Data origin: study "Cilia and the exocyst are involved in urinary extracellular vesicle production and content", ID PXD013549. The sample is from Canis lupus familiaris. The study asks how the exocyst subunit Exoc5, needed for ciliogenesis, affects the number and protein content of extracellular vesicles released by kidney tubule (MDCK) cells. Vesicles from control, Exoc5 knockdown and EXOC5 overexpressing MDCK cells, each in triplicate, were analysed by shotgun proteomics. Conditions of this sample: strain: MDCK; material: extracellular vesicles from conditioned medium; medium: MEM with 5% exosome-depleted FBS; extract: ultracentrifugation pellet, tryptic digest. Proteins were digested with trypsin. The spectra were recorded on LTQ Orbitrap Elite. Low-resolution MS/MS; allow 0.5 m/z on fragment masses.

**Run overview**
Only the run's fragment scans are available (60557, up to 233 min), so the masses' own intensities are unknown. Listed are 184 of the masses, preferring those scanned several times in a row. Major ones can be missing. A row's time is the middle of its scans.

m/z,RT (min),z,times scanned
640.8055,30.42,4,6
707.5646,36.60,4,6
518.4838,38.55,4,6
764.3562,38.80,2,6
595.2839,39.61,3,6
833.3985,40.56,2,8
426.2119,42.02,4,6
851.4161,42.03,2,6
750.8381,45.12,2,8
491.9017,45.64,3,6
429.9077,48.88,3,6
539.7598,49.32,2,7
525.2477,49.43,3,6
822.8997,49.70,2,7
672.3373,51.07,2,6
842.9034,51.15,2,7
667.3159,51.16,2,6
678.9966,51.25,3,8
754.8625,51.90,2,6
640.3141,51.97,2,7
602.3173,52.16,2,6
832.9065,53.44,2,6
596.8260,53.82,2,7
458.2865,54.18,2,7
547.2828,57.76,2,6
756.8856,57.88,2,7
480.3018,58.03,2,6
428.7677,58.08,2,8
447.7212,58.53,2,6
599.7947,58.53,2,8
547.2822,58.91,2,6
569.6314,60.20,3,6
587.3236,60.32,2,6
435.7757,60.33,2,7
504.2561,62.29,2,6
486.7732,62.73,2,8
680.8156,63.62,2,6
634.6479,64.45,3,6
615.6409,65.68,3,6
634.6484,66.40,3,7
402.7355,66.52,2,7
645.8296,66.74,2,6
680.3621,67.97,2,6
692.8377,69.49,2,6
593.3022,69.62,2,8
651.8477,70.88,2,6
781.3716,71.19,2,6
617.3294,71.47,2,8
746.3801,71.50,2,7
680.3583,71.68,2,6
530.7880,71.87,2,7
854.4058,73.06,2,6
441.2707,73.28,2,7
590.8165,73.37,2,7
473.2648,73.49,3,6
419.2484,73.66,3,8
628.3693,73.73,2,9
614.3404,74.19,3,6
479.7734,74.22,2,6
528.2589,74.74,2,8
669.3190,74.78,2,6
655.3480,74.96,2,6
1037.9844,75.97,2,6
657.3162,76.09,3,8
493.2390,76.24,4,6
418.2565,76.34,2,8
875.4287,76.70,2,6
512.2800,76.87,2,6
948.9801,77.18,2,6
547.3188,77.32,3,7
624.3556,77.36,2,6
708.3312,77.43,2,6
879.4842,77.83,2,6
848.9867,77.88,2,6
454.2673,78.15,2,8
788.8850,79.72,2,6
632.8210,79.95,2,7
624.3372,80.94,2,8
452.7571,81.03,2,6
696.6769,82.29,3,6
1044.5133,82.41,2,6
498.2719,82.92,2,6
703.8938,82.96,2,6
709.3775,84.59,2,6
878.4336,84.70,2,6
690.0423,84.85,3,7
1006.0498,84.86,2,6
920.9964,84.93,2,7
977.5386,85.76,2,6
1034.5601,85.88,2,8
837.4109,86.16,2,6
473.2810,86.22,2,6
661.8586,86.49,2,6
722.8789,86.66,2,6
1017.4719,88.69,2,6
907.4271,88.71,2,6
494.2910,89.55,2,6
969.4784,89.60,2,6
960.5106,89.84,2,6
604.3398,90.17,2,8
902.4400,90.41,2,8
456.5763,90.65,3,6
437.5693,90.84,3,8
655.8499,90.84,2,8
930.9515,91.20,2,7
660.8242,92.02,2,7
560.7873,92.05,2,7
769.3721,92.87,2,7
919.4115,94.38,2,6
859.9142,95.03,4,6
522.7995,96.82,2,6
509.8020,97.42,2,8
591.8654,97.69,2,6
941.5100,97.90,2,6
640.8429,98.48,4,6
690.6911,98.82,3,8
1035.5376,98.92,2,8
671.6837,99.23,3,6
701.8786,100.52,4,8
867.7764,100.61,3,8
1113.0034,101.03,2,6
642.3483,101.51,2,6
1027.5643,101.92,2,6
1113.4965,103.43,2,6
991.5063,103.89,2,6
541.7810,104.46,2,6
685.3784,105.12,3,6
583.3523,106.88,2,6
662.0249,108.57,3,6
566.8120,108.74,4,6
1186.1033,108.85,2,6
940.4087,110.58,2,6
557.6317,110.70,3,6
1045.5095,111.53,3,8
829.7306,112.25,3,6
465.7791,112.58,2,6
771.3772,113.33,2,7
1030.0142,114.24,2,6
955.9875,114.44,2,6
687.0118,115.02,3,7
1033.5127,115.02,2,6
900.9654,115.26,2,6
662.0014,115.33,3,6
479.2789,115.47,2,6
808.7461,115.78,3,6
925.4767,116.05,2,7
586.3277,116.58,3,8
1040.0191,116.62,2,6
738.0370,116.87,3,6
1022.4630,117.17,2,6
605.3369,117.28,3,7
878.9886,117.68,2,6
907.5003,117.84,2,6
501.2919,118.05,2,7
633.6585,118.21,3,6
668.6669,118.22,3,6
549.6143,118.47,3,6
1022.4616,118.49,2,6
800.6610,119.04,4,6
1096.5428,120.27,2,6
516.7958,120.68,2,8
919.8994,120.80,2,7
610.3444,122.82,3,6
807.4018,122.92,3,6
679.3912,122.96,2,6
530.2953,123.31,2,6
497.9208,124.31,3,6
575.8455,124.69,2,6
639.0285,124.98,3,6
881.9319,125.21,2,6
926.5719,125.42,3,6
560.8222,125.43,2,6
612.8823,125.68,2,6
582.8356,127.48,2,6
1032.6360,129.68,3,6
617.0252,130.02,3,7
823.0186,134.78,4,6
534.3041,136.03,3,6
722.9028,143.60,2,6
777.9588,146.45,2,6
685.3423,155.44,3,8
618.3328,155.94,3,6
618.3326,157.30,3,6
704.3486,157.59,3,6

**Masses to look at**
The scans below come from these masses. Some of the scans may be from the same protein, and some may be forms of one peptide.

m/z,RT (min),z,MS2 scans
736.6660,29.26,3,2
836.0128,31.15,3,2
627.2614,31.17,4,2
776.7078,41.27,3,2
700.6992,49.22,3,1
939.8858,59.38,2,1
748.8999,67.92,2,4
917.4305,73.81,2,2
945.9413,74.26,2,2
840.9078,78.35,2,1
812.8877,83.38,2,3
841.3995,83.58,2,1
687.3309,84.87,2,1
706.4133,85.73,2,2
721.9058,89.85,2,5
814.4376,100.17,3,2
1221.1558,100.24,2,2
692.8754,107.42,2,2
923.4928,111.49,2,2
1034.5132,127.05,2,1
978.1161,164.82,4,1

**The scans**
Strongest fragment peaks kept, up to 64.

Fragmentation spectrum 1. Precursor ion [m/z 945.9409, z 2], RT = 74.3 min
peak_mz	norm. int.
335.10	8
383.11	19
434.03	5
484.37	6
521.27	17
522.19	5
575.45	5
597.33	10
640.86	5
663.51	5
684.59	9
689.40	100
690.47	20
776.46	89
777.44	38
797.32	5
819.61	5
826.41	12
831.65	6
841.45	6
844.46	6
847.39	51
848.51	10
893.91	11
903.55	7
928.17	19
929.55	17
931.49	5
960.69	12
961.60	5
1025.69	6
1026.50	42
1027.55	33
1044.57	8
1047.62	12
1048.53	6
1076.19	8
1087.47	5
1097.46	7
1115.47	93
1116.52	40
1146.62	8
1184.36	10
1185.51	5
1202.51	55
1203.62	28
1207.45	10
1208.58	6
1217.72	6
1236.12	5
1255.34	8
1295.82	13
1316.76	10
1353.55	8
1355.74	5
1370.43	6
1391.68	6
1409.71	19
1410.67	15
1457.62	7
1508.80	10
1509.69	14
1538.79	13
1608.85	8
Peptide: [Carbamidomethyl]-PEVVDSC[Carbamidomethyl]SLASPASVC[Carbamidomethyl]R - moderate
From: Leukotriene A(4) hydrolase (LTA4H, A0A8C0P7C5), if the peptide is right
Matched peaks: y2 at 335.10; b3 at 383.11; y4 at 521.27; y4 13C at 522.19; b5 at 597.33; b6 at 684.59; y6 at 689.40; y6 13C at 690.47; y7 at 776.46; y7 13C at 777.44; b7-18 at 826.41; b7 at 844.46; y8 at 847.39; y8 13C at 848.51; a8 at 903.55; b8 at 931.49; y9 at 960.69; y9 13C at 961.60; b9-18 at 1026.50; b9-18 13C at 1027.55; b9 at 1044.57; y10 at 1047.62; y10 13C at 1048.53; a10 at 1087.47; b10-18 at 1097.46; b10 at 1115.47; b10 13C at 1116.52; b11-18 at 1184.36; b11-18 13C at 1185.51; b11 at 1202.51; b11 13C at 1203.62; y11 at 1207.45; y11 13C at 1208.58; y13-18 at 1391.68; y13 at 1409.71; y13 13C at 1410.67; b14 at 1457.62; y14 at 1508.80; b15-18 at 1538.79

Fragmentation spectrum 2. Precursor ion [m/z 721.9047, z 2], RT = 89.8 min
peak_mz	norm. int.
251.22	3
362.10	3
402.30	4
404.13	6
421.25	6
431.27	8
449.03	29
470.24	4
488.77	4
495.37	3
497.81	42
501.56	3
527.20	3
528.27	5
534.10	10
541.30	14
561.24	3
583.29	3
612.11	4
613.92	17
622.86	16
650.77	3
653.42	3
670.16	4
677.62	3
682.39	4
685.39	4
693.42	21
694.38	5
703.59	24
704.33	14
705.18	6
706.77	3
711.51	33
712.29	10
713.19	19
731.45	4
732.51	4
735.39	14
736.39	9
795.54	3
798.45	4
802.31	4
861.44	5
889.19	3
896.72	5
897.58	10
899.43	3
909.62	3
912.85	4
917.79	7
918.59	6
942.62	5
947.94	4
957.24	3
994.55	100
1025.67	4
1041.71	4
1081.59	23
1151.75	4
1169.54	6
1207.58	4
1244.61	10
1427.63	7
Peptide: VVYSPGEPLVGAVR - very high
From: Arrestin domain-containing protein 1 (ARRDC1, A0A8C0RDZ2)
Matched peaks: b3 at 362.10; y4 at 402.30; a4 at 421.25; b4-18 at 431.27; b4 at 449.03; y10(2+) at 497.81; b5-18 at 528.27; y11(2+) at 541.30; y12-18(2+) at 613.92; y12(2+) at 622.86; y7-18 at 693.42; a7 at 704.33; y7 at 711.51; parent-18(2+) at 713.19; b7 at 732.51; y9 at 897.58; b9 at 942.62; y10 at 994.55; b10 at 1041.71; y11 at 1081.59; b12 at 1169.54; y12 at 1244.61

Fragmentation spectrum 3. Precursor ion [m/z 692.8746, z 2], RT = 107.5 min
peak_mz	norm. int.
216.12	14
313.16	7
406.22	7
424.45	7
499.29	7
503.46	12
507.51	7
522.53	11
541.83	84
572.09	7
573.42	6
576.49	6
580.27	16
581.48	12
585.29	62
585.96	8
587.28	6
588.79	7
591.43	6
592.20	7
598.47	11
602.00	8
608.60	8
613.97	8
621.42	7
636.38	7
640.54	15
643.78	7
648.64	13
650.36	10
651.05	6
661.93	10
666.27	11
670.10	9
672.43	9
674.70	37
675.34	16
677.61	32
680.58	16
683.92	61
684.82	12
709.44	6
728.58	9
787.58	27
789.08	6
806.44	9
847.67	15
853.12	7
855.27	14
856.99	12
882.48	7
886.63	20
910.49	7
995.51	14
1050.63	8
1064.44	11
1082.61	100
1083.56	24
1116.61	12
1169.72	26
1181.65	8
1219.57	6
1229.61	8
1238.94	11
Peptide: NTSPVVFHLWGK - very high
From: Metastasis-associated in colon cancer protein 1 (A0A8C0PIK2)
Matched peaks: b2 at 216.12; b5 at 499.29; y4 at 503.46; y9(2+) at 541.83; y10-18(2+) at 576.49; b6-18 at 580.27; y10(2+) at 585.29; b6 at 598.47; y5 at 640.54; parent-18(2+) at 683.92; b7-17 at 728.58; y6 at 787.58; b8 at 882.48; y7 at 886.63; b9 at 995.51; y9 at 1082.61; y9 13C at 1083.56; y10 at 1169.72; b10 at 1181.65; b11 at 1238.94

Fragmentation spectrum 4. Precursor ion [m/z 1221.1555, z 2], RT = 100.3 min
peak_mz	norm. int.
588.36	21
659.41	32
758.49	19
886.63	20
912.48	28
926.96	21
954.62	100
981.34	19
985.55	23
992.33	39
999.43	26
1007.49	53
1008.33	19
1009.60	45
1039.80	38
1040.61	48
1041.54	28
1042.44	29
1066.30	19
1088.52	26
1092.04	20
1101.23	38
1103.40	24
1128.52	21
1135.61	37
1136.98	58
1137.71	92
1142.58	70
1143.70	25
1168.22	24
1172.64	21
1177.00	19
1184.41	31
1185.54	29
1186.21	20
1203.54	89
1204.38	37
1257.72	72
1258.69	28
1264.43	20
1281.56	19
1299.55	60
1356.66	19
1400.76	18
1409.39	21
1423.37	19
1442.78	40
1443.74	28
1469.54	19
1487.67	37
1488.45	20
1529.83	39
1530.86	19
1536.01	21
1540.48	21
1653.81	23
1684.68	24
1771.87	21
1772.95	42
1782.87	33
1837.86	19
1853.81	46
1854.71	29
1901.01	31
Peptide: LQADIENQSGKDTSPVVASLLQK - very high
From: Arrestin domain-containing protein 1 (ARRDC1, A0A8C0RDZ2)
Matched peaks: y5 at 588.36; y6 at 659.41; y7 at 758.49; y17(2+) at 886.63; b8 at 912.48; y9 at 954.62; b9-18 at 981.34; b9 at 999.43; y19(2+) at 1007.49; y11 at 1142.58; y11 13C at 1143.70; y12 at 1257.72; y12 13C at 1258.69; b12-18 at 1281.56; b12 at 1299.55; b13 at 1400.76; y14 at 1442.78; y14 13C at 1443.74; b14 at 1487.67; y15 at 1529.83; y15 13C at 1530.86; y17 at 1771.87; b17 at 1782.87; b18 at 1853.81; b18 13C at 1854.71; y18 at 1901.01

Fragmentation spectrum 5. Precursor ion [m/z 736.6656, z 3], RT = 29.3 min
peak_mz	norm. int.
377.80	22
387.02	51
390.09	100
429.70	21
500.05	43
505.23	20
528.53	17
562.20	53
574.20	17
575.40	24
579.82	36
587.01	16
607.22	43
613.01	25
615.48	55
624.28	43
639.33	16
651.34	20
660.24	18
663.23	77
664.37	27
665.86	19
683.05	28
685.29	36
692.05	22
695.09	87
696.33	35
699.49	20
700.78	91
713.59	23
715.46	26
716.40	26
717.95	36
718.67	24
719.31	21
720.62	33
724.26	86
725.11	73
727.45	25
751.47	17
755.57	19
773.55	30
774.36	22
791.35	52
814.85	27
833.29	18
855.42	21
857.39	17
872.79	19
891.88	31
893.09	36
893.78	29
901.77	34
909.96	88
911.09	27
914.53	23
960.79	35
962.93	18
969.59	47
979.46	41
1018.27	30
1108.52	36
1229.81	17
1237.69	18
Peptide: RDDLGKGDNEESTQTGN[Deamidated]AGSR - very high
From: Superoxide dismutase [Cu-Zn] (A0A8C0Z6C8)
Matched peaks: b3 at 387.02; y4 at 390.09; b4 at 500.05; y5 at 505.23; y6 at 562.20; b17(3+) at 607.22; b11(2+) at 615.48; y7 at 663.23; y7 13C at 664.37; b6 at 685.29; b14(2+) at 773.55; y8 at 791.35; b15-18(2+) at 814.85; b8 at 857.39; b17(2+) at 909.96; y10 at 979.46; y11 at 1108.52

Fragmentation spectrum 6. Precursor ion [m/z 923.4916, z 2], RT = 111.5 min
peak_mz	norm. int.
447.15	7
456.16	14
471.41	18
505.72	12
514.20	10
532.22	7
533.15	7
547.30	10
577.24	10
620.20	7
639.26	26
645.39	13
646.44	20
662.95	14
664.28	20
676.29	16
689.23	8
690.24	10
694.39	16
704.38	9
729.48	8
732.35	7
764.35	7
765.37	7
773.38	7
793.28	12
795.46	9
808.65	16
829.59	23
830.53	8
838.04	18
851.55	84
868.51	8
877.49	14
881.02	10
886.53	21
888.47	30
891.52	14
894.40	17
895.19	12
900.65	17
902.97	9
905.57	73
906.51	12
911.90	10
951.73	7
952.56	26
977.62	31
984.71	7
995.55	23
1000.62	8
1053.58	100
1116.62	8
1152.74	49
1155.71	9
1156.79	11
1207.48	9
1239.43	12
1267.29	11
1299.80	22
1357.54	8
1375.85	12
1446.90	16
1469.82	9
Peptide: AVTQFFVTTPDPAPNLK - very high
From: Metastasis-associated in colon cancer protein 1 (A0A8C0PIK2)
Matched peaks: y4 at 471.41; b5 at 547.30; y6 at 639.26; b6-18 at 676.29; b6 at 694.39; a7 at 765.37; b7 at 793.28; y8 at 851.55; b8-17 at 877.49; y16(2+) at 888.47; b8 at 894.40; y9 at 952.56; b9-18 at 977.62; b9 at 995.55; y10 at 1053.58; y11 at 1152.74; b11 at 1207.48; y12 at 1299.80; b13-18 at 1357.54; b13 at 1375.85; y13 at 1446.90

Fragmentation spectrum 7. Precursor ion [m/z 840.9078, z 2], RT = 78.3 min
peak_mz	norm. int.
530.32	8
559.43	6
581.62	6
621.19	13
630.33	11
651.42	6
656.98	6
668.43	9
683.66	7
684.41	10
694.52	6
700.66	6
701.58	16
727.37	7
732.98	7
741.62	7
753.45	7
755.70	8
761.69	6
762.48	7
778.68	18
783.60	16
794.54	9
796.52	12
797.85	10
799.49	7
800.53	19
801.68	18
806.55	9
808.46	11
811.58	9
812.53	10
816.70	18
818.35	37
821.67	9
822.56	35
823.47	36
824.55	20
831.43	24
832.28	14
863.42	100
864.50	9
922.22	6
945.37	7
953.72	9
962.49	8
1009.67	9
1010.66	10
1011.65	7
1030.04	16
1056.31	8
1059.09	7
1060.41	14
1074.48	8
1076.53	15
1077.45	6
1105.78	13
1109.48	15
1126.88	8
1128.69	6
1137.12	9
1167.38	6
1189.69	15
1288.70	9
Peptide: FSGTVLNVPDTSDNSK - high
From: Serine/threonine-protein kinase MRCK beta (CDC42BPB, A0A8C0S663)
Matched peaks: y6 at 651.42; b8-18 at 800.53; b8 at 818.35; y8 at 863.42; y8 13C at 864.50; y9-17 at 945.37; y9 at 962.49; y10 at 1076.53; y10 13C at 1077.45; y11 at 1189.69; y12 at 1288.70

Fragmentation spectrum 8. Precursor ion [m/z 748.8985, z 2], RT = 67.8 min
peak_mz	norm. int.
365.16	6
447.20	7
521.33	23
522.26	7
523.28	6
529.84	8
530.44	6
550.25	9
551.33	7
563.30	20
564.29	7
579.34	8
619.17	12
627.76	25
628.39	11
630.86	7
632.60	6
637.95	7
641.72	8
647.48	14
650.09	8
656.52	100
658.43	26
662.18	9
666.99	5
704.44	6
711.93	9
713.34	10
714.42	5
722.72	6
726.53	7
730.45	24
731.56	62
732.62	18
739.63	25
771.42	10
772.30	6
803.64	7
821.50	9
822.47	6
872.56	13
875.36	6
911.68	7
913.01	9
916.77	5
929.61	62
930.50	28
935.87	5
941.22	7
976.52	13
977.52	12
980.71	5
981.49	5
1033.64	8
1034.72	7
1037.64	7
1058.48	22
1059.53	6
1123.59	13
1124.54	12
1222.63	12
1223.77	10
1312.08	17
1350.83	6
Peptide: GQGPVEGTIHFVQK - very high
From: Superoxide dismutase [Cu-Zn] (A0A8C0Z6C8)
Matched peaks: y4 at 521.33; y4 13C at 522.26; y9(2+) at 529.84; b6-18 at 550.25; y10(2+) at 579.34; y12-18(2+) at 647.48; y12(2+) at 656.52; y5 at 658.43; y6 at 771.42; y6 13C at 772.30; b9-18 at 821.50; y7 at 872.56; y8-18 at 911.68; y8 at 929.61; y8 13C at 930.50; b10 at 976.52; y9 at 1058.48; y9 13C at 1059.53; b11 at 1123.59; b11 13C at 1124.54; b12 at 1222.63; b12 13C at 1223.77; b13 at 1350.83

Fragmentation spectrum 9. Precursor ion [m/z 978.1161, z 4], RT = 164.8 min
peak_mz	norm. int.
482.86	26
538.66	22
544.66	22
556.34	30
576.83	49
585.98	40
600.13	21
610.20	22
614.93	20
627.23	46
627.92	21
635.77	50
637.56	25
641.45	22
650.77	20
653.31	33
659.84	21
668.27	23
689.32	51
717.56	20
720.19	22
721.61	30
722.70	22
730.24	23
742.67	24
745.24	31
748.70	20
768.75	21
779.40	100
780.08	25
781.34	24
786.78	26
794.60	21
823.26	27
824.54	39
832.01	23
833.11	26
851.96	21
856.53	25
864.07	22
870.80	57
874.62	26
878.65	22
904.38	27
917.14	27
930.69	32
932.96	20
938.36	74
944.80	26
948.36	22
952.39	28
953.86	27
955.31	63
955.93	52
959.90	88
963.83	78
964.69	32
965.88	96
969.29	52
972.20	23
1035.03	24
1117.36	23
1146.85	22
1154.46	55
Peptide: unassigned

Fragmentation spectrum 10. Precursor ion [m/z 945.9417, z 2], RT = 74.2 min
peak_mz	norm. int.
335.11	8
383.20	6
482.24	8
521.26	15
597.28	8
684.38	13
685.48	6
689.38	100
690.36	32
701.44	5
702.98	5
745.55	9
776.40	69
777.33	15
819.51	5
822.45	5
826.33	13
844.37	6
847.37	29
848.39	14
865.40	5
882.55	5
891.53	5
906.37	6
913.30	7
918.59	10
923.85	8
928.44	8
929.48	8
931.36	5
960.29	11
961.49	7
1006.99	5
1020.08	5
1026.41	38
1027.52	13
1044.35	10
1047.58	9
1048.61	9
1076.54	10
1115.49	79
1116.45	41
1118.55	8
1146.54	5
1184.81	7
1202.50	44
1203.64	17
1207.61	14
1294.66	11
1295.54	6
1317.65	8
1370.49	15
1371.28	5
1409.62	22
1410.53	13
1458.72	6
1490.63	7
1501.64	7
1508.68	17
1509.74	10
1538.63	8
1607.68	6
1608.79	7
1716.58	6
Peptide: [Carbamidomethyl]-PEVVDSC[Carbamidomethyl]SLASPASVC[Carbamidomethyl]R - moderate
From: Leukotriene A(4) hydrolase (LTA4H, A0A8C0P7C5), if the peptide is right
Matched peaks: y2 at 335.11; b3 at 383.20; b4 at 482.24; y4 at 521.26; b5 at 597.28; b6 at 684.38; b6 13C at 685.48; y6 at 689.38; y6 13C at 690.36; y7 at 776.40; y7 13C at 777.33; b7-18 at 826.33; b7 at 844.37; y8 at 847.37; y8 13C at 848.39; b8-18 at 913.30; b8 at 931.36; b9-18 at 1026.41; b9-18 13C at 1027.52; b9 at 1044.35; y10 at 1047.58; b10 at 1115.49; b10 13C at 1116.45; b11 at 1202.50; b11 13C at 1203.64; y11 at 1207.61; y12 at 1294.66; y12 13C at 1295.54; b13 at 1370.49; y13 at 1409.62; y13 13C at 1410.53; y14-18 at 1490.63; y14 at 1508.68; y14 13C at 1509.74; b15-18 at 1538.63; y15 at 1607.68; y15 13C at 1608.79

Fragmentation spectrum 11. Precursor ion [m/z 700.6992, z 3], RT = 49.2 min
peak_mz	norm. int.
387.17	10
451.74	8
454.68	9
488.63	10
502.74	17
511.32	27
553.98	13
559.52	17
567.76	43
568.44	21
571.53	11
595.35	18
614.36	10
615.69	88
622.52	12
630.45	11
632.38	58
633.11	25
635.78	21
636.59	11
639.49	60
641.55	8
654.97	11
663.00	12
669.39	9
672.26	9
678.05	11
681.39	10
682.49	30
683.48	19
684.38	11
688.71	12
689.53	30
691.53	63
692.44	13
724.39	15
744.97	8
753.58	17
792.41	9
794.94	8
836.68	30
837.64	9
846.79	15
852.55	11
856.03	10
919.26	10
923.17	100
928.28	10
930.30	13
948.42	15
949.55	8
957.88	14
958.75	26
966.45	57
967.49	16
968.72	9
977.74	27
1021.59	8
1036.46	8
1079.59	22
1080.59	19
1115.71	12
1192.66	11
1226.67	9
Peptide: NADKHKDVIINQEGEYVK - very high
From: Echinoderm microtubule-associated protein-like 4 (EML4, A0A8C0Z766)
Matched peaks: b9(2+) at 511.32; b10(2+) at 567.76; y5 at 595.35; y16(3+) at 639.49; y17(3+) at 663.00; y6 at 724.39; b13(2+) at 753.58; b7-17 at 792.41; y14(2+) at 836.68; b15(2+) at 846.79; y7 at 852.55; b16(2+) at 928.28; y8 at 966.45; y8 13C at 967.49; b17(2+) at 977.74; b9 at 1021.59; y9 at 1079.59; y9 13C at 1080.59; y10 at 1192.66

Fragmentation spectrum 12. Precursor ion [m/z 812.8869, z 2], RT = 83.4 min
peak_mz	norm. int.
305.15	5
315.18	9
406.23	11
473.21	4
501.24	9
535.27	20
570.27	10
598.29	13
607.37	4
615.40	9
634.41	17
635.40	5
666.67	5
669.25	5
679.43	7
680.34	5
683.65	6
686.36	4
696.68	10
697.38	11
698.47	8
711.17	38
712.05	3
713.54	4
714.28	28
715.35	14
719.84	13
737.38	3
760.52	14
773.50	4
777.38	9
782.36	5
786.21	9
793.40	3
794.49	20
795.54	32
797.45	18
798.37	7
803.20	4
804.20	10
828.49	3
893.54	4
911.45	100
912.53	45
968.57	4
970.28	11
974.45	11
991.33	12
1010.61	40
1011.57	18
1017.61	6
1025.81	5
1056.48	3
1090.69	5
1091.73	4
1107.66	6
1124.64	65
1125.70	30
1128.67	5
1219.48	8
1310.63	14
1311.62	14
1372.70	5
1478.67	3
Peptide: ADQWNVNYVETSAK - very high
From: small monomeric GTPase (RALA, A0A8C0M811)
Matched peaks: y3 at 305.15; b3 at 315.18; y4 at 406.23; a4 at 473.21; b4 at 501.24; y5 at 535.27; b5-17 at 598.29; b5 at 615.40; y6 at 634.41; y6 13C at 635.40; a6 at 686.36; b6-17 at 697.38; b6 at 714.28; b6 13C at 715.35; y12(2+) at 719.84; y13(2+) at 777.38; y7 at 797.45; y7 13C at 798.37; parent-18(2+) at 804.20; b7 at 828.49; y8-18 at 893.54; y8 at 911.45; y8 13C at 912.53; b8-17 at 974.45; b8 at 991.33; y9 at 1010.61; y9 13C at 1011.57; b9 at 1090.69; y10-17 at 1107.66; y10 at 1124.64; y10 13C at 1125.70; b10 at 1219.48; y11 at 1310.63; y11 13C at 1311.62; b13 at 1478.67

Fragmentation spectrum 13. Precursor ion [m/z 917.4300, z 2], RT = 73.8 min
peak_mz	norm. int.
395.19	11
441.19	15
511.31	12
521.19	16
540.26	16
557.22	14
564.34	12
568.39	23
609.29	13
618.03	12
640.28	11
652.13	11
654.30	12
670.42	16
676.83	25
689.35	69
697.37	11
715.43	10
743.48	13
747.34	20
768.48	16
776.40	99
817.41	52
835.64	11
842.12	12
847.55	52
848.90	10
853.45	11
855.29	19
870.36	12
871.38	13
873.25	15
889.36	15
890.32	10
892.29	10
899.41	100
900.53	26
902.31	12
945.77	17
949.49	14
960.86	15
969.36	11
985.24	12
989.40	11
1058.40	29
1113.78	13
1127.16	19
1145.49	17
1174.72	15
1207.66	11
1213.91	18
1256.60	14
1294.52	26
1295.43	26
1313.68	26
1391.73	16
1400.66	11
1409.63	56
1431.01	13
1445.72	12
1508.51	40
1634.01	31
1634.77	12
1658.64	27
Peptide: PEVVDSC[Carbamidomethyl]SLASPASVC[Carbamidomethyl]R - very high
From: Leukotriene A(4) hydrolase (LTA4H, A0A8C0P7C5)
Matched peaks: y4 at 521.19; b5 at 540.26; b6-18 at 609.29; y6 at 689.35; y7 at 776.40; y8 at 847.55; b9-18 at 969.36; b10 at 1058.40; b11 at 1145.49; y11 at 1207.66; y12 at 1294.52; y12 13C at 1295.43; b13 at 1313.68; b14 at 1400.66; y13 at 1409.63; y14 at 1508.51

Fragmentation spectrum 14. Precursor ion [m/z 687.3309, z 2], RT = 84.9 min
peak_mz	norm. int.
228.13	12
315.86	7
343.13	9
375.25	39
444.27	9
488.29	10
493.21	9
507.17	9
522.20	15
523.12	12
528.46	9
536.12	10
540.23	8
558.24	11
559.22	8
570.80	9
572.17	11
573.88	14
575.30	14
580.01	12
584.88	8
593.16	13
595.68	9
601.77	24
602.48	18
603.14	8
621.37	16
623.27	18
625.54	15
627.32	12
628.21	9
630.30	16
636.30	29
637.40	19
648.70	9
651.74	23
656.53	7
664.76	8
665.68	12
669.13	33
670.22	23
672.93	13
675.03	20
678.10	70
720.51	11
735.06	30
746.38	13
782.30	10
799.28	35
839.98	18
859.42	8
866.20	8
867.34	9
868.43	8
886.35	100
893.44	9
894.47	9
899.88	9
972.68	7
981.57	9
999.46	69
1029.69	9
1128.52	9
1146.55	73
Peptide: NLFLSYNC[Carbamidomethyl]QSK - very high
From: Retinoic acid early-inducible protein 1 domain-containing protein (LOC119875938, A0A8P0N3M4)
Matched peaks: b2 at 228.13; b3 at 375.25; b4 at 488.29; y4 at 522.20; b5-17 at 558.24; y9(2+) at 573.88; b5 at 575.30; y10(2+) at 630.30; y5 at 636.30; parent-18(2+) at 678.10; y6-17 at 782.30; y6 at 799.28; y7 at 886.35; y8 at 999.46; y9-18 at 1128.52; y9 at 1146.55

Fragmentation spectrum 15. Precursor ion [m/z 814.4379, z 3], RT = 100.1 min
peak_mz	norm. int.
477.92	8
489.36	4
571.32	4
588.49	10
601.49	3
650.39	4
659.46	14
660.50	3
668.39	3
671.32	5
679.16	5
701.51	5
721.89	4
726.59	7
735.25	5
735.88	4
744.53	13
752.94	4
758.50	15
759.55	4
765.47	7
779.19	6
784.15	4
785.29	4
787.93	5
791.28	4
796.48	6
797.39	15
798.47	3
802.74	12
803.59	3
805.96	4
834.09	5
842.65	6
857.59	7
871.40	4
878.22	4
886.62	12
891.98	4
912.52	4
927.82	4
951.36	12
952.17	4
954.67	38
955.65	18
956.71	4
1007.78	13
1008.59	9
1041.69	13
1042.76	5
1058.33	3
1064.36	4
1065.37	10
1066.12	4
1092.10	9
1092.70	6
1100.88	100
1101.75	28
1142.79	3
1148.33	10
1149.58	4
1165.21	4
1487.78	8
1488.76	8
The same neutral mass as scan 4, in a different charge state and at about the same time. Recurring here: scan 4's b14, y5, y6, y7, y9, y11, y17(2+) and y19(2+).
Peptide: LQADIENQSGKDTSPVVASLLQK - very high
From: Arrestin domain-containing protein 1 (ARRDC1, A0A8C0RDZ2)
Matched peaks: y9(2+) at 477.92; y5 at 588.49; b12(2+) at 650.39; y6 at 659.46; y6 13C at 660.50; y14(2+) at 721.89; b14(2+) at 744.53; y7 at 758.50; y7 13C at 759.55; y15(2+) at 765.47; b16(2+) at 842.65; y8 at 857.59; y17(2+) at 886.62; b17(2+) at 891.98; b8 at 912.52; y18(2+) at 951.36; y9 at 954.67; y9 13C at 955.65; y19(2+) at 1007.78; y10 at 1041.69; y10 13C at 1042.76; y20(2+) at 1065.37; y21(2+) at 1100.88; y11 at 1142.79; b22(2+) at 1148.33; b14 at 1487.78; b14 13C at 1488.76

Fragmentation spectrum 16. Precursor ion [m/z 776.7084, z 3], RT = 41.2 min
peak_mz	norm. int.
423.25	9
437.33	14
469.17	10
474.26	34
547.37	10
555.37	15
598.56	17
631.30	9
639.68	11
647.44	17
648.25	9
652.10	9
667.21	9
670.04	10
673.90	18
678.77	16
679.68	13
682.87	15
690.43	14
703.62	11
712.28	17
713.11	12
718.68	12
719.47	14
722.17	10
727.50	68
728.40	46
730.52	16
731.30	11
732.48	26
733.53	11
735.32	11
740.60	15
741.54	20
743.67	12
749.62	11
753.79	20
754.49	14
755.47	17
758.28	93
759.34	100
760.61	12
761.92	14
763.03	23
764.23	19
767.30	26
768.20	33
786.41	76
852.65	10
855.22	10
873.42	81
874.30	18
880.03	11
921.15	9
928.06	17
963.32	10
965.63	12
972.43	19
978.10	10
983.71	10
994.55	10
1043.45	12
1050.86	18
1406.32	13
Peptide: ELRPQQDQNSC[Carbamidomethyl]VSPSQPTTR - very high
From: E3 ubiquitin-protein ligase (A0A8C0N604)
Matched peaks: y8(2+) at 437.33; y4 at 474.26; b9(2+) at 555.37; y12(2+) at 667.21; b11(2+) at 678.77; b12-18(2+) at 719.47; b6-17 at 735.32; b13-18(2+) at 763.03; y7 at 786.41; y8 at 873.42; y8 13C at 874.30; b16(2+) at 928.06; y17(2+) at 965.63; y9 at 972.43; y18(2+) at 1043.45

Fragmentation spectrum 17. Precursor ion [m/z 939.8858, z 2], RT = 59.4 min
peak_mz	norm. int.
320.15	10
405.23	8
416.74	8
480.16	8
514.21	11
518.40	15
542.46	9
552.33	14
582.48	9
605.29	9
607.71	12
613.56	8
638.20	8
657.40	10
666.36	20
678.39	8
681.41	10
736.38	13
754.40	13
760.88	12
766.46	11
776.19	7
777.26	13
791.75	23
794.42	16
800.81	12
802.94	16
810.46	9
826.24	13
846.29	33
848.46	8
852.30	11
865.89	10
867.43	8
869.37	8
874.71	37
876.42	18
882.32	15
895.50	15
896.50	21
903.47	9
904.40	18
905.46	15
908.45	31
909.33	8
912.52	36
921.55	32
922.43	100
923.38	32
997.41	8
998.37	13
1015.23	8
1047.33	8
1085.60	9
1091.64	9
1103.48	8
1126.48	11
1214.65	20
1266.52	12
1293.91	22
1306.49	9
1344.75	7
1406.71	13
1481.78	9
Peptide: RDAHWSEDSETEC[Carbamidomethyl]SGL - very high
From: ADP-ribose pyrophosphatase, mitochondrial (NUDT9, A0A8C0PYS4)
Matched peaks: b4 at 480.16; a5 at 638.20; b5 or y6 at 666.36; b6-17 at 736.38; y7-18 at 777.26; b14(2+) at 846.29; b15(2+) at 874.71; y8 or b7 at 882.32; y9 or b8 at 997.41; y10 at 1126.48

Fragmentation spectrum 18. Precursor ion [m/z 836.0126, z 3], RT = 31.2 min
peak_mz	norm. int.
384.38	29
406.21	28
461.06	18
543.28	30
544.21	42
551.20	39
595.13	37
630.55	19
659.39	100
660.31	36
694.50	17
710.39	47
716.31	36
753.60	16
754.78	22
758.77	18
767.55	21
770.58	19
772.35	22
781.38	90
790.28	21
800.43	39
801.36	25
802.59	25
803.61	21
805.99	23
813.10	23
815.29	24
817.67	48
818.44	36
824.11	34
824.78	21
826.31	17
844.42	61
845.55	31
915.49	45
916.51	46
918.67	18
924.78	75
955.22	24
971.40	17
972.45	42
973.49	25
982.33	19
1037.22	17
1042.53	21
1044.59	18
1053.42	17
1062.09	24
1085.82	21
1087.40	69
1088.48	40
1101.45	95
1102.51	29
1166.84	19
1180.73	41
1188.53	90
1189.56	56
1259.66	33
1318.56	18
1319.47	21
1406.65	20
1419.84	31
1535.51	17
Peptide: RQVC[Carbamidomethyl]DGQQDC[Carbamidomethyl]ASGEDEQHC[Carbamidomethyl]VK - very high
From: Transmembrane protease serine 4 (A0A8C0MV60)
Matched peaks: b3 at 384.38; y3 at 406.21; y4 at 543.28; b4 at 544.21; y10(2+) at 595.13; y11(2+) at 630.55; b5 at 659.39; b5 13C at 660.31; b12-18(2+) at 694.50; y12(2+) at 710.39; b6 at 716.31; y6 at 800.43; y6 13C at 801.36; b7-18 at 826.31; b7 at 844.42; b7 13C at 845.55; y7 at 915.49; b16(2+) at 918.67; y16(2+) at 924.78; b8 at 972.45; b8 13C at 973.49; b17(2+) or y17(2+) at 982.33; y8 at 1044.59; y18(2+) at 1062.09; b9 at 1087.40; b9 13C at 1088.48; y9 at 1101.45; y9 13C at 1102.51; b20(2+) at 1180.73; y10 at 1188.53; y10 13C at 1189.56; y11 at 1259.66; b11 at 1318.56; y12 at 1419.84

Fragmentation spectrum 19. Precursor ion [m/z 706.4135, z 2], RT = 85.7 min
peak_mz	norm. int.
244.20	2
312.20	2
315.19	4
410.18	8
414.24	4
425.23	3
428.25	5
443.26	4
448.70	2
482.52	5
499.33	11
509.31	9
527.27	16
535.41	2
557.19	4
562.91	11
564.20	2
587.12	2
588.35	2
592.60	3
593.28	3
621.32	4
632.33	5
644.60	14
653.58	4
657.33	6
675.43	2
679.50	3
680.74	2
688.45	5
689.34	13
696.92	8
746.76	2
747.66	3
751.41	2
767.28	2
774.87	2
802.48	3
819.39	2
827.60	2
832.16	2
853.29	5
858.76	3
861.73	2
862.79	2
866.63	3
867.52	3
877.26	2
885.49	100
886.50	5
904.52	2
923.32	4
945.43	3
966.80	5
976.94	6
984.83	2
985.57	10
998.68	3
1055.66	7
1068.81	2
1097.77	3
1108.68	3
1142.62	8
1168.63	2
Peptide: LGVSGLPATTSLPAK - very high
From: Solute carrier family 3 member 2 (SLC3A2, A0A8C0MLF6)
Matched peaks: y3 at 315.19; y4-18 at 410.18; b5 at 414.24; y4 at 428.25; y9(2+) at 443.26; a6 at 499.33; b6-18 at 509.31; b6 at 527.27; y12-18(2+) at 562.91; y13(2+) at 621.32; y9 at 885.49; y9 13C at 886.50; y10 at 998.68; y11 at 1055.66; y12 at 1142.62

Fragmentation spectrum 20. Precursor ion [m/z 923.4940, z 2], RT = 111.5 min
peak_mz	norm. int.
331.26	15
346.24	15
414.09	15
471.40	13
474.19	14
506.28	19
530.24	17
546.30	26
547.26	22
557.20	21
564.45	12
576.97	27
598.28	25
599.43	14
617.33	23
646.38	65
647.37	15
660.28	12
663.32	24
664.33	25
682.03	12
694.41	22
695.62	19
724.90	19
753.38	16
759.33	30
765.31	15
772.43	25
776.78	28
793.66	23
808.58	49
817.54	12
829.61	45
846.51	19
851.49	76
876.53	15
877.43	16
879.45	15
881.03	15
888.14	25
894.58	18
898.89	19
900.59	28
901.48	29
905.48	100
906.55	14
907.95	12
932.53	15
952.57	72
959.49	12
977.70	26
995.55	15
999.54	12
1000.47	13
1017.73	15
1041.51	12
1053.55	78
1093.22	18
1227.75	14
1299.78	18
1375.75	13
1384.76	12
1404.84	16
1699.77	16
Same precursor as scan 6 and at about the same time. Recurring here: scan 6's b9, b13, y4, y8, y9, y10, y12 and y16(2+).
Peptide: AVTQFFVTTPDPAPNLK - very high
From: Metastasis-associated in colon cancer protein 1 (A0A8C0PIK2)
Matched peaks: y4 at 471.40; b5-17 at 530.24; y11(2+) at 576.97; b6 at 694.41; y15-18(2+) at 829.61; y8 at 851.49; b8-18 at 876.53; b8-17 at 877.43; y16(2+) at 888.14; b8 at 894.58; y9 at 952.57; b9 at 995.55; y10 at 1053.55; y12 at 1299.78; b13 at 1375.75; b16 at 1699.77

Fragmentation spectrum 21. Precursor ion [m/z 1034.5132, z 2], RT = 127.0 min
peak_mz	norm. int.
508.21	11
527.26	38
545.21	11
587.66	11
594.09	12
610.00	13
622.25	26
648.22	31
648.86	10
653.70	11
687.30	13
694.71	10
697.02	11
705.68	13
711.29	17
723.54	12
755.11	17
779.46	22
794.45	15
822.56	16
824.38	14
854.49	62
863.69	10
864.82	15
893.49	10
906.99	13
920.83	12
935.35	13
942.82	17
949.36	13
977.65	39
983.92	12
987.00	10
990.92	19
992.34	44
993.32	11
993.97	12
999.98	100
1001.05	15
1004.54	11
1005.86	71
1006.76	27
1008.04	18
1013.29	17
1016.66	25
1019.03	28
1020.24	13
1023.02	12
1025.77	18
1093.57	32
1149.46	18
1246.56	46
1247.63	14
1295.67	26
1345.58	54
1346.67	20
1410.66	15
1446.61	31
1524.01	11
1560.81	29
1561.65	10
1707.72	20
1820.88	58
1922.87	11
Peptide: [Gln->pyro-Glu]-QFQGTLDSDRDVTNFLTK - high
From: Retinoic acid early-inducible protein 1 domain-containing protein (LOC119875938, A0A8P0N3M4)
Matched peaks: y4 at 508.21; b5-18 at 527.26; b5 at 545.21; y5 at 622.25; y11(2+) at 648.22; y7 at 822.56; b15(2+) at 854.49; parent-18(2+) at 1025.77; y9 at 1093.57; b11 at 1246.56; b11 13C at 1247.63; y11 at 1295.67; b12 at 1345.58; b12 13C at 1346.67; y12 at 1410.66; b13 at 1446.61; b14 at 1560.81; b14 13C at 1561.65; b15 at 1707.72; b16 at 1820.88

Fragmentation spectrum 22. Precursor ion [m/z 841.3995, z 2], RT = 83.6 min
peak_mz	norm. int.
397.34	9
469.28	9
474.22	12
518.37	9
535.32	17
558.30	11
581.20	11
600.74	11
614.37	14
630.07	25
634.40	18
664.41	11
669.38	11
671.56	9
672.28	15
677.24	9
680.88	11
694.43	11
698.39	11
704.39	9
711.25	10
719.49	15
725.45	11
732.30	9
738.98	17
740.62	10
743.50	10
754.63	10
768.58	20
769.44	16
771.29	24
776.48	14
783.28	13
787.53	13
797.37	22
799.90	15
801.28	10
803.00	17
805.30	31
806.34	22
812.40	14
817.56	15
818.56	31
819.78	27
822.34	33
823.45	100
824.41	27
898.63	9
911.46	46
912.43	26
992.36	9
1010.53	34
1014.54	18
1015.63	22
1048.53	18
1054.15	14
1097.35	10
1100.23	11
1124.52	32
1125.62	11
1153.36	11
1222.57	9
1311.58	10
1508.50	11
Compared with scan 12, the neutral mass is about 57.03 Da heavier. The peaks in common include that scan's y5, y6, y7, y8, y9 and y10. Moved by the same mass: scan 12's b4 to 558.30, b5 to 672.28, b6 to 771.29, b8 to 1048.53.
Peptide: [Carbamidomethyl]-ADQWNVNYVETSAK - moderate; or AD[Carbamidomethyl]QWNVNYVETSAK - very low
The site of the modification is ambiguous.
From: small monomeric GTPase (RALA, A0A8C0M811), if the peptide is right
Matched peaks (top candidate): y5 at 535.32; b4 at 558.30; y6 at 634.40; b5 at 672.28; b6 at 771.29; y7 at 797.37; y8 at 911.46; y8 13C at 912.43; y9 at 1010.53; b8 at 1048.53; y10 at 1124.52; y10 13C at 1125.62

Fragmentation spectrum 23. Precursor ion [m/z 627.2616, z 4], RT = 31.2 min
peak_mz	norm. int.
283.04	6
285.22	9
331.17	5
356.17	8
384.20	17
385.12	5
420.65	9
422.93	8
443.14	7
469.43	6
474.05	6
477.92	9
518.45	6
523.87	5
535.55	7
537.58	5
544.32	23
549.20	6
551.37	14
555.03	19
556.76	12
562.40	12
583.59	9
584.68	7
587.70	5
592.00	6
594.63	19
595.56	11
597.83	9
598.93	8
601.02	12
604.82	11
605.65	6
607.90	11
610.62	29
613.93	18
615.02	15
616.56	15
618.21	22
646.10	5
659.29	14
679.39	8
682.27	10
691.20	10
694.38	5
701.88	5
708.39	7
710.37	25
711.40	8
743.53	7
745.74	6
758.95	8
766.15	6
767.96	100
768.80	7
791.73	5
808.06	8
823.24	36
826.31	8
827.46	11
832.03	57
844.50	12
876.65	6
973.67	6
Same neutral mass as scan 18, at another charge and at about the same time. Shared peaks include that scan's b3, b4, b5, b7, y10(2+) and y12(2+).
Peptide: RQVC[Carbamidomethyl]DGQQDC[Carbamidomethyl]ASGEDEQHC[Carbamidomethyl]VK - very high
From: Transmembrane protease serine 4 (A0A8C0MV60)
Matched peaks: b2 at 285.22; a3 at 356.17; b3 at 384.20; b3 13C at 385.12; y11(3+) at 420.65; b7(2+) at 422.93; b4 at 544.32; y9(2+) at 551.37; y14(3+) at 555.03; y10(2+) at 594.63; y15(3+) at 597.83; b5 at 659.29; y12(2+) at 710.37; y13(2+) at 767.96; y14-18(2+) or y14-17(2+) at 823.24; b7-18 at 826.31; b7-17 at 827.46; y14(2+) at 832.03; b7 at 844.50

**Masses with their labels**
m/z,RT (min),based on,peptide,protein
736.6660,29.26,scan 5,RDDLGKGDNEESTQTGN[Deamidated]AGSR,Superoxide dismutase [Cu-Zn] (A0A8C0Z6C8)
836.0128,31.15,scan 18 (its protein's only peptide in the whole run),RQVC[Carbamidomethyl]DGQQDC[Carbamidomethyl]ASGEDEQHC[Carbamidomethyl]VK,Transmembrane protease serine 4 (A0A8C0MV60) (rests on one peptide)
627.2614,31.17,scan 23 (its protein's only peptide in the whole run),RQVC[Carbamidomethyl]DGQQDC[Carbamidomethyl]ASGEDEQHC[Carbamidomethyl]VK,Transmembrane protease serine 4 (A0A8C0MV60) (rests on one peptide)
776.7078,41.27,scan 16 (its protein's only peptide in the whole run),ELRPQQDQNSC[Carbamidomethyl]VSPSQPTTR,E3 ubiquitin-protein ligase (A0A8C0N604) (rests on one peptide)
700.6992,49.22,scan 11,NADKHKDVIINQEGEYVK,EML4
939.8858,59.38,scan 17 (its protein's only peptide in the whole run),RDAHWSEDSETEC[Carbamidomethyl]SGL,NUDT9 (rests on one peptide)
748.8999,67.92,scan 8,GQGPVEGTIHFVQK,Superoxide dismutase [Cu-Zn] (A0A8C0Z6C8)
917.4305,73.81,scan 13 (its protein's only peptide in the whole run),PEVVDSC[Carbamidomethyl]SLASPASVC[Carbamidomethyl]R,LTA4H (rests on one peptide)
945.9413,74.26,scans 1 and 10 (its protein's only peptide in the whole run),[Carbamidomethyl]-PEVVDSC[Carbamidomethyl]SLASPASVC[Carbamidomethyl]R (uncertain),"LTA4H, if the peptide is right (rests on one peptide)"
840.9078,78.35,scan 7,FSGTVLNVPDTSDNSK,CDC42BPB
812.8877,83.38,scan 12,ADQWNVNYVETSAK,RALA
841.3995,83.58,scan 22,[Carbamidomethyl]-ADQWNVNYVETSAK (uncertain),"RALA, if the peptide is right"
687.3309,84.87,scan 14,NLFLSYNC[Carbamidomethyl]QSK,Retinoic acid early-inducible protein 1 domain-containing protein (A0A8P0N3M4)
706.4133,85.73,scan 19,LGVSGLPATTSLPAK,SLC3A2
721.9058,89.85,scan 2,VVYSPGEPLVGAVR,ARRDC1
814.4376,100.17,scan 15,LQADIENQSGKDTSPVVASLLQK,ARRDC1
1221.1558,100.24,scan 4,LQADIENQSGKDTSPVVASLLQK,ARRDC1
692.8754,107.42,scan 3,NTSPVVFHLWGK,Metastasis-associated in colon cancer protein 1 (A0A8C0PIK2)
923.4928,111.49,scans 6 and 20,AVTQFFVTTPDPAPNLK,Metastasis-associated in colon cancer protein 1 (A0A8C0PIK2)
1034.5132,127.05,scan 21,[Gln->pyro-Glu]-QFQGTLDSDRDVTNFLTK,Retinoic acid early-inducible protein 1 domain-containing protein (A0A8P0N3M4)
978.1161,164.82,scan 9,not assigned,-

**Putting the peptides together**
- Scans 2, 4 and 15: 2 peptides of Arrestin domain-containing protein 1 (ARRDC1, A0A8C0RDZ2). These scans cover residues 16-29 and 185-207 of its 431 residues.
- Scans 3, 6 and 20: 2 peptides of Metastasis-associated in colon cancer protein 1 (A0A8C0PIK2). These scans cover residues 442-453 and 526-542 of its 882 residues.
- Scans 5 and 8: 2 peptides of Superoxide dismutase [Cu-Zn] (A0A8C0Z6C8). These scans cover residues 184-197 and 296-316 of its 326 residues.
- Scans 14 and 21: 2 peptides of Retinoic acid early-inducible protein 1 domain-containing protein (LOC119875938, A0A8P0N3M4). These scans cover residues 145-155 and 253-270 of its 335 residues.